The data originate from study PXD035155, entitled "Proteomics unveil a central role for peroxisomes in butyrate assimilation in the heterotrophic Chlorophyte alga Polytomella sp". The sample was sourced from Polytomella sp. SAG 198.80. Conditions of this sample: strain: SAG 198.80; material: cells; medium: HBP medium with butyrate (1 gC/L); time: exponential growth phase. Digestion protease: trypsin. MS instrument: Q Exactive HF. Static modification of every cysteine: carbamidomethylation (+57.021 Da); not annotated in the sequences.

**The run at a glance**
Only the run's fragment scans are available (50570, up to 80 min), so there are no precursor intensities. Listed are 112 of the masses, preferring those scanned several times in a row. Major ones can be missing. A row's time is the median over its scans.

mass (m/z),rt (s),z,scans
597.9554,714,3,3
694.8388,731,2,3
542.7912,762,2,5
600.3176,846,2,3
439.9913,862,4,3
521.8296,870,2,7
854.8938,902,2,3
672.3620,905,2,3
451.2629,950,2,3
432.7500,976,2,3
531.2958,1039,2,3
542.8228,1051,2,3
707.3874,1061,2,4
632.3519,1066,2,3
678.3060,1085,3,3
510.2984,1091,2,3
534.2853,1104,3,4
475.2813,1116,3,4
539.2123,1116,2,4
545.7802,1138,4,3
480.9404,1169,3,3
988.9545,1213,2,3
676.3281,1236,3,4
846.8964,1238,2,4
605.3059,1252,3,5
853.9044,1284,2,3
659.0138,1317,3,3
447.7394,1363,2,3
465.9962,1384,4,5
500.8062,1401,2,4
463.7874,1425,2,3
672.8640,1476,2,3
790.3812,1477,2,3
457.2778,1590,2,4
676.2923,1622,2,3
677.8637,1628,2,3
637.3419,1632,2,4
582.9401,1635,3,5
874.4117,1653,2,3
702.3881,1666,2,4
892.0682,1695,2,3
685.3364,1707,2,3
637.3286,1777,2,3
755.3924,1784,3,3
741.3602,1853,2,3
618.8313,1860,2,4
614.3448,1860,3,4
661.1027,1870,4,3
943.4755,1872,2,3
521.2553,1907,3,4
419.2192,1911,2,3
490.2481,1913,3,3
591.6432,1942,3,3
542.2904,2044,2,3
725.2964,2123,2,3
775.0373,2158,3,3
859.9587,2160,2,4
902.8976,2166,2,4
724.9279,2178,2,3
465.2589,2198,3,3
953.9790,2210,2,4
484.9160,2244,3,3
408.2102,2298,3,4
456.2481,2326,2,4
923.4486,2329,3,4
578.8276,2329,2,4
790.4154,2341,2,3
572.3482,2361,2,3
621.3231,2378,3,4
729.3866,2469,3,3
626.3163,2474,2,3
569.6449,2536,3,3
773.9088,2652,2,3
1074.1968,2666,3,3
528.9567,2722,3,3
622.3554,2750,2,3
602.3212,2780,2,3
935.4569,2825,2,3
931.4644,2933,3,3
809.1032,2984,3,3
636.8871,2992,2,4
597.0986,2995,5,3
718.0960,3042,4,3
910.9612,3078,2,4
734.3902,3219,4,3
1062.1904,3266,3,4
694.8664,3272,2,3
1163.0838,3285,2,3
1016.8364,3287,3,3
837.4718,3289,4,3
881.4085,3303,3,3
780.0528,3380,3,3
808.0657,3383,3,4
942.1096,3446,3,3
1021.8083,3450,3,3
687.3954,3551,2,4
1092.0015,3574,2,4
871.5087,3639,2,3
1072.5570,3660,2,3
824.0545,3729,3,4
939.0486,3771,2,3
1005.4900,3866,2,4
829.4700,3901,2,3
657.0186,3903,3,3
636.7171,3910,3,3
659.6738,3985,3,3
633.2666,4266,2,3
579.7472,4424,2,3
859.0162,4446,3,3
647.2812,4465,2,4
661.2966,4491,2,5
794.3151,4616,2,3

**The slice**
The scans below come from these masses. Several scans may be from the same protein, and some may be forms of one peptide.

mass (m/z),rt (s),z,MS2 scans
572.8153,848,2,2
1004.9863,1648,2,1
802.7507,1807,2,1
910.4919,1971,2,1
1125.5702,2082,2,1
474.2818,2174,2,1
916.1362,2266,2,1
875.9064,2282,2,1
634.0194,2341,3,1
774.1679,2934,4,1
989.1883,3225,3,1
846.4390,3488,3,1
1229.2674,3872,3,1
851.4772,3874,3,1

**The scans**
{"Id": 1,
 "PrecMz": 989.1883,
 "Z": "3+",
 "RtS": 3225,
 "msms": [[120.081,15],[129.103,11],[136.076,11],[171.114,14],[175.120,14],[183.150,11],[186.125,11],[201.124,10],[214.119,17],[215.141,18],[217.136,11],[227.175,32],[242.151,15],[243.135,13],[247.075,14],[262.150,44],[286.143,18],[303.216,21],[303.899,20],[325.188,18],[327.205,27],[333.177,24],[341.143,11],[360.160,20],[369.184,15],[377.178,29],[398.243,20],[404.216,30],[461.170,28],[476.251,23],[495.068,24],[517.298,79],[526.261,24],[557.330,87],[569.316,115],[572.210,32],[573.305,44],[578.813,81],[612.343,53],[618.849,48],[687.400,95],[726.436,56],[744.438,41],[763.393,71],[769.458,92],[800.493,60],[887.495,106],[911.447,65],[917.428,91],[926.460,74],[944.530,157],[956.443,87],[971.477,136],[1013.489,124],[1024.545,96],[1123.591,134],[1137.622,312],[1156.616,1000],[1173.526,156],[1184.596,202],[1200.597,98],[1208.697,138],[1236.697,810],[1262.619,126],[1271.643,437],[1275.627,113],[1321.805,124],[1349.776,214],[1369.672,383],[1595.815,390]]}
Peaks accounted for:
333.177  y_3 +GEK
404.216  y_4 +A
517.298  y_5 +L
687.400  y_7 +AV
800.493  y_8 +I
944.530  y_10 +GS
1156.616  y_12 +PD
578.813  y_12++
1271.643  y_13 +D
227.175  b_2 +IL
769.458  b_7
1137.622  b_11
569.316  b_11++
1236.697  b_12 +V
618.849  b_12++
1349.776  b_13 +I
129.103  y_1-H2O
1208.697  a_12
171.114  internal AV
201.124  internal SI
215.141  internal LT
242.151  internal LAG
247.075  internal MD
360.160  internal IMD
461.170  internal MDVD
Top hit: ILTGDIRPGDVVIMDVDPDGSIAVLAGEK [very high, 99%]

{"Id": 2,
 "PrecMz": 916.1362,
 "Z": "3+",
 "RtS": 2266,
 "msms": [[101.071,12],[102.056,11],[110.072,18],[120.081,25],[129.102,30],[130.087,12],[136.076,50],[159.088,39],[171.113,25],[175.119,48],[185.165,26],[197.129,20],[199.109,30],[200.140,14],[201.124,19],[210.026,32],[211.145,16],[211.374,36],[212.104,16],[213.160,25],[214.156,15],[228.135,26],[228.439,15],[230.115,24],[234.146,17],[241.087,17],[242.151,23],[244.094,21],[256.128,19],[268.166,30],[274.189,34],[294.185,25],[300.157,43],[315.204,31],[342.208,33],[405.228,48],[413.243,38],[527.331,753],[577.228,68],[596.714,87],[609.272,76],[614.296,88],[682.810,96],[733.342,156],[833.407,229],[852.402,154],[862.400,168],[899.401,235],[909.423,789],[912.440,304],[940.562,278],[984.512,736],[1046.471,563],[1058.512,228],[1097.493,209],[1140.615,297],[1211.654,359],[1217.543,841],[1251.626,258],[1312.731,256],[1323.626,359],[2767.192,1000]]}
Peaks accounted for:
175.119  y_1 +R
527.331  y_5
940.562  y_9
1312.731  y_13
199.109  b_2 +TP
300.157  b_3 +T
413.243  b_4 +L
833.407  b_7 +QEY
171.113  a_2
101.071  Q immonium
102.056  E immonium
136.076  Y immonium
Top hit: TPTLQEYGSNLTQTAAEGKLDPVVGR selected as M+1 [low, 45%]; else TPTLQEYGSN[+0.9840]LTQTAAEGKLDPVVGR [very low, 35%]; else TPTLQEYGSNLTQ[+0.9840]TAAEGKLDPVVGR [very low, 10%]
A deamidated peptide is hard to tell from a heavier isotope of the unmodified one.

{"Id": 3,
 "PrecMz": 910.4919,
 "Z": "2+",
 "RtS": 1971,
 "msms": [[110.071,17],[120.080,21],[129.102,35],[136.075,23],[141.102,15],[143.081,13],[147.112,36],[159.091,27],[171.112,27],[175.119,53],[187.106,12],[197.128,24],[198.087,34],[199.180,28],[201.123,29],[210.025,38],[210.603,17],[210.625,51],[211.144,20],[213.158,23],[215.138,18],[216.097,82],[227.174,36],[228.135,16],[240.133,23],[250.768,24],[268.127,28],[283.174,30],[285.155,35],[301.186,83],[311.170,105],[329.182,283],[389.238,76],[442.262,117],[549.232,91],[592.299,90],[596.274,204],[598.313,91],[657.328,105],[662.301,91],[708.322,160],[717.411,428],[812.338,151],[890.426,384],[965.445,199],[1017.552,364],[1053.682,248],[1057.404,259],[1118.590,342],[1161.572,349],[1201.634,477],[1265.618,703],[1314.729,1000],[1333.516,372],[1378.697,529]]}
Peaks accounted for:
147.112  y_1 +K
389.238  y_3 +IE
717.411  y_7
1017.552  y_10 +SNV
1118.590  y_11 +T
216.097  b_2 +NT
329.182  b_3 +L
442.262  b_4 +I
129.102  y_1-H2O
1201.634  y_12-CH4SO
1314.729  y_13-CH4SO
198.087  b_2-H2O
311.170  b_3-H2O
301.186  a_3
228.135  internal VGA
Top hit: NTLIIM[+15.9949]TSNVGATVIEK [very high, 99%]

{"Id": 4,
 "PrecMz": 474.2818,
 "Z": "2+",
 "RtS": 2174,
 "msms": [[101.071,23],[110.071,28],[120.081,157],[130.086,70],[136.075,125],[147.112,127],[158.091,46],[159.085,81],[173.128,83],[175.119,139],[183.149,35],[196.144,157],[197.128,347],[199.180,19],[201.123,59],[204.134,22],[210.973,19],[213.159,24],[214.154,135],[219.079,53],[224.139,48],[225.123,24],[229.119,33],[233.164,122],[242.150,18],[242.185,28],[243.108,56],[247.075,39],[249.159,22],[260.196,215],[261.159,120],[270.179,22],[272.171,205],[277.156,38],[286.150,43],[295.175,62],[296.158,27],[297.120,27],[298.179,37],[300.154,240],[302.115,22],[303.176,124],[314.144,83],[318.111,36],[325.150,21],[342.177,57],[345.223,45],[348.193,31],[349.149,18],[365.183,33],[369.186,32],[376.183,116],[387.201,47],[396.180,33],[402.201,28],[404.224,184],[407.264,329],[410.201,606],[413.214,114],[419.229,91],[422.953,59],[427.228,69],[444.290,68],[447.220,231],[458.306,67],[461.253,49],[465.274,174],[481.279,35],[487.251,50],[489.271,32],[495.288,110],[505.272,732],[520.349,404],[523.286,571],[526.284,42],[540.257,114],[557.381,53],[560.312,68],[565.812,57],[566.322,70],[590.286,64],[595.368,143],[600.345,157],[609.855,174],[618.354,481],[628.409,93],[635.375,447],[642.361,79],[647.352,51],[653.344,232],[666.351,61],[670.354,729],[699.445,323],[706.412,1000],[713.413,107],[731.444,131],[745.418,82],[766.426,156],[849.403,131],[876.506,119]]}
Peaks accounted for:
147.112  y_1 +K
260.196  y_2 +L
407.264  y_3 +F
520.349  y_4 +I
635.375  y_5 +D
706.412  y_6 +A
242.150  b_2 +QI
130.086  y_1-NH3
242.185  y_2-H2O
618.354  y_5-NH3
224.139  b_2-H2O
225.123  b_2-NH3
295.175  b_3-H2O
296.158  b_3-NH3
410.201  b_4-H2O
523.286  b_5-H2O
670.354  b_6-H2O
101.071  a_1
214.154  a_2
465.274  parent-H2O++
201.123  internal DI-CO
229.119  internal DI
233.164  internal IF-CO
261.159  internal IF
300.154  internal IAD
447.220  internal ADIF
489.271  internal DIFL
120.081  F immonium
Top hit: QIADIFLK [very high, 99%]

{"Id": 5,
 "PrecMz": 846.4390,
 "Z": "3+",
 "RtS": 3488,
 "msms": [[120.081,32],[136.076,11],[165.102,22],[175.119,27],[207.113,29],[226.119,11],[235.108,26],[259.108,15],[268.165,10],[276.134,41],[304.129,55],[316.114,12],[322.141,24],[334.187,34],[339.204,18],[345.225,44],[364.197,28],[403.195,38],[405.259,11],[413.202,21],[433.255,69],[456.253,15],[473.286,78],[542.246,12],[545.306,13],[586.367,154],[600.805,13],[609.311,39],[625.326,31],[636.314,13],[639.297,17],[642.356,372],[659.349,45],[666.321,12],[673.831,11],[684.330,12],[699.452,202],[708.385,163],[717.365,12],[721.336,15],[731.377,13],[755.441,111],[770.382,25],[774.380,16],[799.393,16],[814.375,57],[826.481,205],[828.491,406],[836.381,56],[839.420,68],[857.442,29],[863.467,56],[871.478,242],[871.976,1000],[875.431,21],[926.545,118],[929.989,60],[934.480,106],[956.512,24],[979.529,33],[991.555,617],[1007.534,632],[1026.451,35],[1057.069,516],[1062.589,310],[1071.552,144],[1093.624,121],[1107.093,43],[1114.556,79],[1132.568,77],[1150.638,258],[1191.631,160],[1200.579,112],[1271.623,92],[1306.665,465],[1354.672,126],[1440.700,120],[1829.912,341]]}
Peaks accounted for:
175.119  y_1 +R
345.225  y_3 +GL
473.286  y_4 +Q
586.367  y_5 +L
699.452  y_6 +I
828.491  y_7 +E
991.555  y_8 +Y
1062.589  y_9 +A
1191.631  y_10 +E
1306.665  y_11 +D
1829.912  y_16
276.134  b_2 +FQ
609.311  b_5 +PVH
708.385  b_6 +V
934.480  b_8 +PE
1132.568  b_10 +PT
673.831  b_12++ +VD
456.253  y_4-NH3
259.108  b_2-NH3
1114.556  b_10-H2O
316.114  internal DEA
334.187  internal PVH
413.202  internal PTVD
433.255  internal PVHV
542.246  internal PTVDE
639.297  internal PEPTVD
659.349  internal PVHVPE
120.081  F immonium
136.076  Y immonium
Top hit: FQPVHVPEPTVDEAYEILQGLR [very high, 99%]

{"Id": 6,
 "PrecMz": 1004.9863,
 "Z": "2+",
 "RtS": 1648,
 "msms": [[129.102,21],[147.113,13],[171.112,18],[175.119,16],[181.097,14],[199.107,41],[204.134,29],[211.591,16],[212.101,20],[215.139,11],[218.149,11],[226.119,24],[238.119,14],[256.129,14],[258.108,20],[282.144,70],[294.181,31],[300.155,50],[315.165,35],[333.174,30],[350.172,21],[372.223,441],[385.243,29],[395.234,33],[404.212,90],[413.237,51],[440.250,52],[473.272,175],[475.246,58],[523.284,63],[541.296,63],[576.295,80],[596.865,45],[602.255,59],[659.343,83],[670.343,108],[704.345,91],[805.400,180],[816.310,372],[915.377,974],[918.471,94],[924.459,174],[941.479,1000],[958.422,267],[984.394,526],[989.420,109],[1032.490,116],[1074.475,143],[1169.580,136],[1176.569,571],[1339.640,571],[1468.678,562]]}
Peaks accounted for:
147.113  y_1 +K
204.134  y_2 +G
333.174  y_3 +E
404.212  y_4 +A
475.246  y_5 +A
576.295  y_6 +T
704.345  y_7 +Q
805.400  y_8 +T
918.471  y_9 +L
1176.569  y_12 +GSN
1339.640  y_13 +Y
1468.678  y_14 +E
199.107  b_2 +TP
300.155  b_3 +T
413.237  b_4 +L
541.296  b_5 +Q
670.343  b_6 +E
129.102  y_1-H2O
315.165  y_3-H2O
181.097  b_2-H2O
282.144  b_3-H2O
395.234  b_4-H2O
523.284  b_5-H2O
1074.475  b_10-NH3
171.112  a_2
385.243  a_4
258.108  internal AEG
440.250  internal PTLQ
Top hit: TPTLQEYGSNLTQTAAEGK [high, 90%]

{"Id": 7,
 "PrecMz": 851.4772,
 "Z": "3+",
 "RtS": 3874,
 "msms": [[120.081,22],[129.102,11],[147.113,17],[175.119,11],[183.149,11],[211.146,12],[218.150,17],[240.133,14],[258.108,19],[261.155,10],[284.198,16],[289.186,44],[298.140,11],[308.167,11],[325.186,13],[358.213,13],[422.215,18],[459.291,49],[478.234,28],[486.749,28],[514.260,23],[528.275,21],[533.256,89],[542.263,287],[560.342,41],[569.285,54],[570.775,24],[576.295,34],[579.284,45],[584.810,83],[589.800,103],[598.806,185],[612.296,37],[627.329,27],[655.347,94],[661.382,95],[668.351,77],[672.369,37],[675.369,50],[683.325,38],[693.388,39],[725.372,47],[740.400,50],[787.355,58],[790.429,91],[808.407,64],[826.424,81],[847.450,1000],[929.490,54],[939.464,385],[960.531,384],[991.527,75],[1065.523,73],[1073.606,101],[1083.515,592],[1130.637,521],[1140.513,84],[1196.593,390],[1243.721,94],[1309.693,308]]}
Peaks accounted for:
147.113  y_1 +K
218.150  y_2 +A
289.186  y_3 +A
459.291  y_5 +GI
560.342  y_6 +T
661.382  y_7 +T
790.429  y_8 +E
847.450  y_9 +G
960.531  y_10 +I
1073.606  y_11 +L
1130.637  y_12 +G
1243.721  y_13 +L
308.167  b_3 +LGH
422.215  b_4 +N
569.285  b_5 +F
668.351  b_6 +V
725.372  b_7 +G
826.424  b_8 +T
478.234  b_9++ +E
1083.515  b_10 +Q
542.263  b_10++
1196.593  b_11 +L
598.806  b_11++
1309.693  b_12 +L
655.347  b_12++
740.400  b_14++ +LG
129.102  y_1-H2O
808.407  b_8-H2O
1065.523  b_10-H2O
533.256  b_10-H2O++
589.800  b_11-H2O++
258.108  internal EQ
284.198  internal LLG
120.081  F immonium
Top hit: LGHNFVGTEQLLLGLIGETTGIAAK [very high, 99%]

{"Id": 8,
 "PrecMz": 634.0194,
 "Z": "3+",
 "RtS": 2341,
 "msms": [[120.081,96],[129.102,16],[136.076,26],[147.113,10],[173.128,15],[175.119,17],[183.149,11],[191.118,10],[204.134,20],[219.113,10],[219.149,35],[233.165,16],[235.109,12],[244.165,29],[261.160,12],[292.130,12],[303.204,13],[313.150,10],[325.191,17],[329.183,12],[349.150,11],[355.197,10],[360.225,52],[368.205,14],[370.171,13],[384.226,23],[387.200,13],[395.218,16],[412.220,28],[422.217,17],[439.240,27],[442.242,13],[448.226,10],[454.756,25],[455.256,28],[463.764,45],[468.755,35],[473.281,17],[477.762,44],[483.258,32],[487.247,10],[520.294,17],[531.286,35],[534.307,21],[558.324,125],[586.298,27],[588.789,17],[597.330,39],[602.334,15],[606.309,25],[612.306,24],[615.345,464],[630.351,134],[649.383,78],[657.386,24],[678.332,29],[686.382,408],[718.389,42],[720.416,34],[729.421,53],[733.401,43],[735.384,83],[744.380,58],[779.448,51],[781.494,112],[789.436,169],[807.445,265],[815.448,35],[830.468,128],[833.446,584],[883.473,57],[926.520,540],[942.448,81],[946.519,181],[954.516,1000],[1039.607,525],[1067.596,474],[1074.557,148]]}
Peaks accounted for:
147.113  y_1 +K
204.134  y_2 +G
303.204  y_3 +V
360.225  y_4 +G
558.324  y_6 +PT
615.345  y_7 +G
686.382  y_8 +A
833.446  y_9 +F
439.240  b_4
649.383  b_6 +PI
325.191  b_6++
720.416  b_7 +A
807.445  b_8 +S
954.516  b_9 +F
477.762  b_9++
1067.596  b_10 +I
534.307  b_10++
129.102  y_1-H2O
597.330  y_7-H2O
815.448  y_9-H2O
422.217  b_4-NH3
789.436  b_8-H2O
395.218  b_8-H2O++
468.755  b_9-H2O++
779.448  a_8
926.520  a_9
1039.607  a_10
191.118  internal FA-CO
219.113  internal FA
233.165  internal FI-CO
235.109  internal SF
261.160  internal FI
313.150  internal GPTG
355.197  internal PTGV
368.205  internal PNR
412.220  internal PTGVG
120.081  F immonium
Top hit: APNRPIASFIFAGPTGVGK [very high, 99%]

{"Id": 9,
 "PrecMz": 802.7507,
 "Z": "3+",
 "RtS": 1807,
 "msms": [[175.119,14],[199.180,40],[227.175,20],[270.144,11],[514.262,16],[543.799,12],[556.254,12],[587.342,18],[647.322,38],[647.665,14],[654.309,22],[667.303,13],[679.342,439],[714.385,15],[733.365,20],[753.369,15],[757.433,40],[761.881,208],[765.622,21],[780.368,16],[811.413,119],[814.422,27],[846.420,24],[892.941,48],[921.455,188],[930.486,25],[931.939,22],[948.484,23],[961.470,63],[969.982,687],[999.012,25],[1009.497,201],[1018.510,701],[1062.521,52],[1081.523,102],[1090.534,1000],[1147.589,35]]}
Peaks accounted for:
175.119  y_1 +R
543.799  y_10++
733.365  y_13++ +YSE
761.881  y_14++ +G
811.413  y_15++ +V
892.941  y_16++ +Y
921.455  y_17++ +G
969.982  y_18++ +P
1018.510  y_19++ +P
1090.534  y_21++ +GS
227.175  b_2 +LI
714.385  y_6-NH3
753.369  y_14-NH3++
961.470  y_18-NH3++
1009.497  y_19-H2O++
1081.523  y_21-H2O++
199.180  a_2
514.262  internal PPGYV
Top hit: LIGSPPGYVGYSEGGQLTEAVRR [high, 90%]

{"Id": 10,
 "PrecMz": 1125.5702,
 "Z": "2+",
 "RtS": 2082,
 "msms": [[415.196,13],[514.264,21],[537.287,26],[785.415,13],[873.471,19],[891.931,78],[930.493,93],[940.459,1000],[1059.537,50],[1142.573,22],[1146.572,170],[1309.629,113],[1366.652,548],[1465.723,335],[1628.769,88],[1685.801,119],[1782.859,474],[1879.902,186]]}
Peaks accounted for:
873.471  y_8
930.493  y_9 +G
1059.537  y_10 +E
1146.572  y_11 +S
1309.629  y_12 +Y
1366.652  y_13 +G
1465.723  y_14 +V
1628.769  y_15 +Y
1685.801  y_16 +G
1782.859  y_17 +P
891.931  y_17++
1879.902  y_18 +P
940.459  y_18++
785.415  b_8
415.196  internal PPGY
514.264  internal PPGYV
Top hit: LIGSPPGYVGYSEGGQLTEAVR [very high, 99%]

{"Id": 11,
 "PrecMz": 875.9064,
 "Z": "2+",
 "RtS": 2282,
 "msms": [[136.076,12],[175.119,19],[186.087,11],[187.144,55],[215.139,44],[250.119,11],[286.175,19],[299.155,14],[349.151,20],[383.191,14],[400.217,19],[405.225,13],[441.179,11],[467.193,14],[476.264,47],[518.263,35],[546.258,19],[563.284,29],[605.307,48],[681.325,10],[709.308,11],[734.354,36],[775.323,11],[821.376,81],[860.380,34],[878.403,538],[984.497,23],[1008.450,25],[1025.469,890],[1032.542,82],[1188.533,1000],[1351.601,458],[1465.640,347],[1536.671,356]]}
Peaks accounted for:
175.119  y_1 +R
405.225  y_3 +MV
476.264  y_4 +A
605.307  y_5 +E
734.354  y_6 +E
821.376  y_7 +S
878.403  y_8 +G
1025.469  y_9 +F
1188.533  y_10 +Y
1351.601  y_11 +Y
1465.640  y_12 +N
1536.671  y_13 +A
215.139  b_2 +TL
286.175  b_3 +A
400.217  b_4 +N
563.284  b_5 +Y
1008.450  y_9-NH3
383.191  b_4-NH3
546.258  b_5-NH3
187.144  a_2
186.087  internal AN
349.151  internal ANY
441.179  internal NYY
136.076  Y immonium
Top hit: TLANYYFGSEEAMVR [very high, 99%]

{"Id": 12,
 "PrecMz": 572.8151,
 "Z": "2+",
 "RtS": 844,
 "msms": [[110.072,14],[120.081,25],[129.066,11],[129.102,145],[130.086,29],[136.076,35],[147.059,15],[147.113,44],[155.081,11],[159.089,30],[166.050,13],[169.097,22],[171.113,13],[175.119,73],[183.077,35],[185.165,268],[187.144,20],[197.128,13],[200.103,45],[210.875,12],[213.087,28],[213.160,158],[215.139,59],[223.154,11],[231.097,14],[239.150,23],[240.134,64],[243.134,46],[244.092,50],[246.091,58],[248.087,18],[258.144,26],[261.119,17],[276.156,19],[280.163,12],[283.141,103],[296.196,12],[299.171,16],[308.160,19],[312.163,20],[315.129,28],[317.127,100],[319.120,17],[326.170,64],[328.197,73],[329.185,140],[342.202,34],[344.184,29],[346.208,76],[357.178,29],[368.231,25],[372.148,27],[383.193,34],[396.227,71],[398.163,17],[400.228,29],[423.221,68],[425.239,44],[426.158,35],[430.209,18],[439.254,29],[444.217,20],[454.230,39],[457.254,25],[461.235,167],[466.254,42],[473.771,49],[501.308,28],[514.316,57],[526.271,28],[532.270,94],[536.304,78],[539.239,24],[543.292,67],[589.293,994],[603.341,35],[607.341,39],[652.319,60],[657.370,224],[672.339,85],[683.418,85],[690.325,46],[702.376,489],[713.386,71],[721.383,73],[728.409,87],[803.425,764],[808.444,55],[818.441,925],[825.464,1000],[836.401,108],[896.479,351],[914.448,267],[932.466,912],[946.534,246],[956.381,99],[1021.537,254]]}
Peaks accounted for:
147.113  y_1 +K
346.208  y_3 +QA
461.235  y_4 +D
532.270  y_5 +A
589.293  y_6 +G
702.376  y_7 +L
803.425  y_8 +T
932.466  y_9 +E
213.160  b_2 +VL
342.202  b_3 +E
129.102  y_1-H2O
130.086  y_1-NH3
328.197  y_3-H2O
329.185  y_3-NH3
425.239  b_4-H2O
185.165  a_2
129.066  internal GA
171.113  internal LG
187.144  internal TL-CO
197.128  internal TL-H2O
200.103  internal QA
213.087  internal ET-H2O
215.139  internal TL
231.097  internal ET
243.134  internal LE
244.092  internal DQ
315.129  internal ADQ
326.170  internal LET-H2O
344.184  internal LET
357.178  internal LGAD
372.148  internal GADQ
Top hit: VLETLGADQAK [very high, 99%]

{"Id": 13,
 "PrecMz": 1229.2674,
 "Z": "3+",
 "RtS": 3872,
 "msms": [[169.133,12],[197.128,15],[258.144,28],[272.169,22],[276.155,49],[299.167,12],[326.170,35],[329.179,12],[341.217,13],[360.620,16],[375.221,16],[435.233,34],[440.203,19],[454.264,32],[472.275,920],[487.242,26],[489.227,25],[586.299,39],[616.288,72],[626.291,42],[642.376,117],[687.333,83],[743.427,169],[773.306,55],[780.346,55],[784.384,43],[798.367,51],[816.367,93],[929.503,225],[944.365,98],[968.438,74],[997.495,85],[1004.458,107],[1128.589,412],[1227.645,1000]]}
Peaks accounted for:
276.155  y_2 +EK
375.221  y_3 +V
472.275  y_4 +P
642.376  y_6 +GI
743.427  y_7 +T
929.503  y_8 +W
1128.589  y_10 +AQ
1227.645  y_11 +V
487.242  b_5
616.288  b_6 +E
687.333  b_7 +A
816.367  b_8 +E
780.346  b_16++
258.144  y_2-H2O
454.264  y_4-H2O
798.367  b_8-H2O
169.133  internal PV-CO
197.128  internal PV
299.167  internal VAQ
326.170  internal PVE
329.179  internal KAE
Top hit: EASKAEAESVEGGGPCVTEADIASIVAQWTGIPVEK [high, 90%]

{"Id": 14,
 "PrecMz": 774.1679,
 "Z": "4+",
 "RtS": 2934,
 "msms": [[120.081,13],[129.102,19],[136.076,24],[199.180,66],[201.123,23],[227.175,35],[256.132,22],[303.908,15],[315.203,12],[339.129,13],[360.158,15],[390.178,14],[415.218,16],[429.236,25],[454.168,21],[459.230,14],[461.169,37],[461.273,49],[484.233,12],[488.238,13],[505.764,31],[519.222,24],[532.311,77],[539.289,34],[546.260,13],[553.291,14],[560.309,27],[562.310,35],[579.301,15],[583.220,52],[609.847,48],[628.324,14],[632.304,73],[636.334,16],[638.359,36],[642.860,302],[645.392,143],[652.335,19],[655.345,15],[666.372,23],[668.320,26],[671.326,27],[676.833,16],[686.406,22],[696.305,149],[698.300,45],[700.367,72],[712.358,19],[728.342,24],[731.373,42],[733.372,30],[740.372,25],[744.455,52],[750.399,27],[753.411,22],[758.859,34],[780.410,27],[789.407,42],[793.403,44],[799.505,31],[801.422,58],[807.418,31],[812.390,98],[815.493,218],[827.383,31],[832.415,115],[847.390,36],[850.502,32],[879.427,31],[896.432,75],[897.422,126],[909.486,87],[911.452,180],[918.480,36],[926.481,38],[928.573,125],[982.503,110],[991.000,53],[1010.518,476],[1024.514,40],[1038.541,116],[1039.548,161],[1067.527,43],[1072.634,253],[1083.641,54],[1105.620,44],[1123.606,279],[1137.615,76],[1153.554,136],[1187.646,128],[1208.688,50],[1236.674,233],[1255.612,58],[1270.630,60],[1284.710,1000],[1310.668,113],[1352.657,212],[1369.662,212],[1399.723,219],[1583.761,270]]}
Against scan 1, this peptide measures about 128.10 Da heavier. Recurring here: scan 1's b_2, b_11 and b_12. Shifted by that mass: scan 1's y_3 to 461.273 (y_4 here), y_4 to 532.311 (y_5 here), y_5 to 645.392 (y_6 here), y_7 to 815.493 (y_8 here), y_8 to 928.573 (y_9 here).
Peaks accounted for:
461.273  y_4
532.311  y_5 +A
645.392  y_6 +L
744.455  y_7 +V
815.493  y_8 +A
928.573  y_9 +I
1072.634  y_11 +GS
1187.646  y_12 +D
1284.710  y_13 +P
642.860  y_13++
1399.723  y_14 +D
700.367  y_14++
807.418  y_16++ +DV
227.175  b_2 +IL
1038.541  b_10
1137.615  b_11 +V
1236.674  b_12 +V
129.102  y_1-H2O
560.309  b_11-H2O++
609.847  b_12-H2O++
666.372  b_13-H2O++
789.407  b_15-H2O++
199.180  a_2
1208.688  a_12
201.123  internal SI
360.158  internal IMD
461.169  internal MDVD
Top hit: ILTGDIRPGDVVIMDVDPDGSIAVLAGEKK [very high, 99%]

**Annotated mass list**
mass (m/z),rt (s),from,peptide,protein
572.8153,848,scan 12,VLETLGADQAK,Clp R domain-containing protein (A0A7S0V3A7)
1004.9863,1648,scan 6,TPTLQEYGSNLTQTAAEGK,Clp R domain-containing protein (A0A7S0V3A7)
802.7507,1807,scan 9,LIGSPPGYVGYSEGGQLTEAVRR,Clp R domain-containing protein (A0A7S0V3A7)
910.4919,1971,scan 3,NTLIIM[+15.9949]TSNVGATVIEK,Clp R domain-containing protein (A0A7S0V3A7)
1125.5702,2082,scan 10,LIGSPPGYVGYSEGGQLTEAVR,Clp R domain-containing protein (A0A7S0V3A7)
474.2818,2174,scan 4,QIADIFLK,Clp R domain-containing protein (A0A7S0V3A7)
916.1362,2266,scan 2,TPTLQEYGSNLTQTAAEGKLDPVVGR selected as M+1 (uncertain),Clp R domain-containing protein (A0A7S0V3A7)
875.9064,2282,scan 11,TLANYYFGSEEAMVR,Clp R domain-containing protein (A0A7S0V3A7)
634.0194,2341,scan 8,APNRPIASFIFAGPTGVGK,Clp R domain-containing protein (A0A7S0V3A7)
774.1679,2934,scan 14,ILTGDIRPGDVVIMDVDPDGSIAVLAGEKK,Clp R domain-containing protein (A0A7S0V3A7)
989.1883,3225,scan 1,ILTGDIRPGDVVIMDVDPDGSIAVLAGEK,Clp R domain-containing protein (A0A7S0V3A7)
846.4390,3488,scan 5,FQPVHVPEPTVDEAYEILQGLR,Clp R domain-containing protein (A0A7S0V3A7)
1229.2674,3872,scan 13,EASKAEAESVEGGGPCVTEADIASIVAQWTGIPVEK,Clp R domain-containing protein (A0A7S0V3A7)
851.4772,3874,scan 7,LGHNFVGTEQLLLGLIGETTGIAAK,Clp R domain-containing protein (A0A7S0V3A7)

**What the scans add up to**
- Scans 1, 2, 3, 4, 5, 6, 7, 8, 9, 10, 11, 12, 13 and 14: 14 peptides of Clp R domain-containing protein (PPAR00522_LOCUS14104, A0A7S0V3A7, Polytomella parva). These scans cover residues 50-74, 150-160, 196-221, 370-391, 498-533, 576-594, 600-614, 629-651, 694-710, 770-777 and 830-859 of its 872 residues.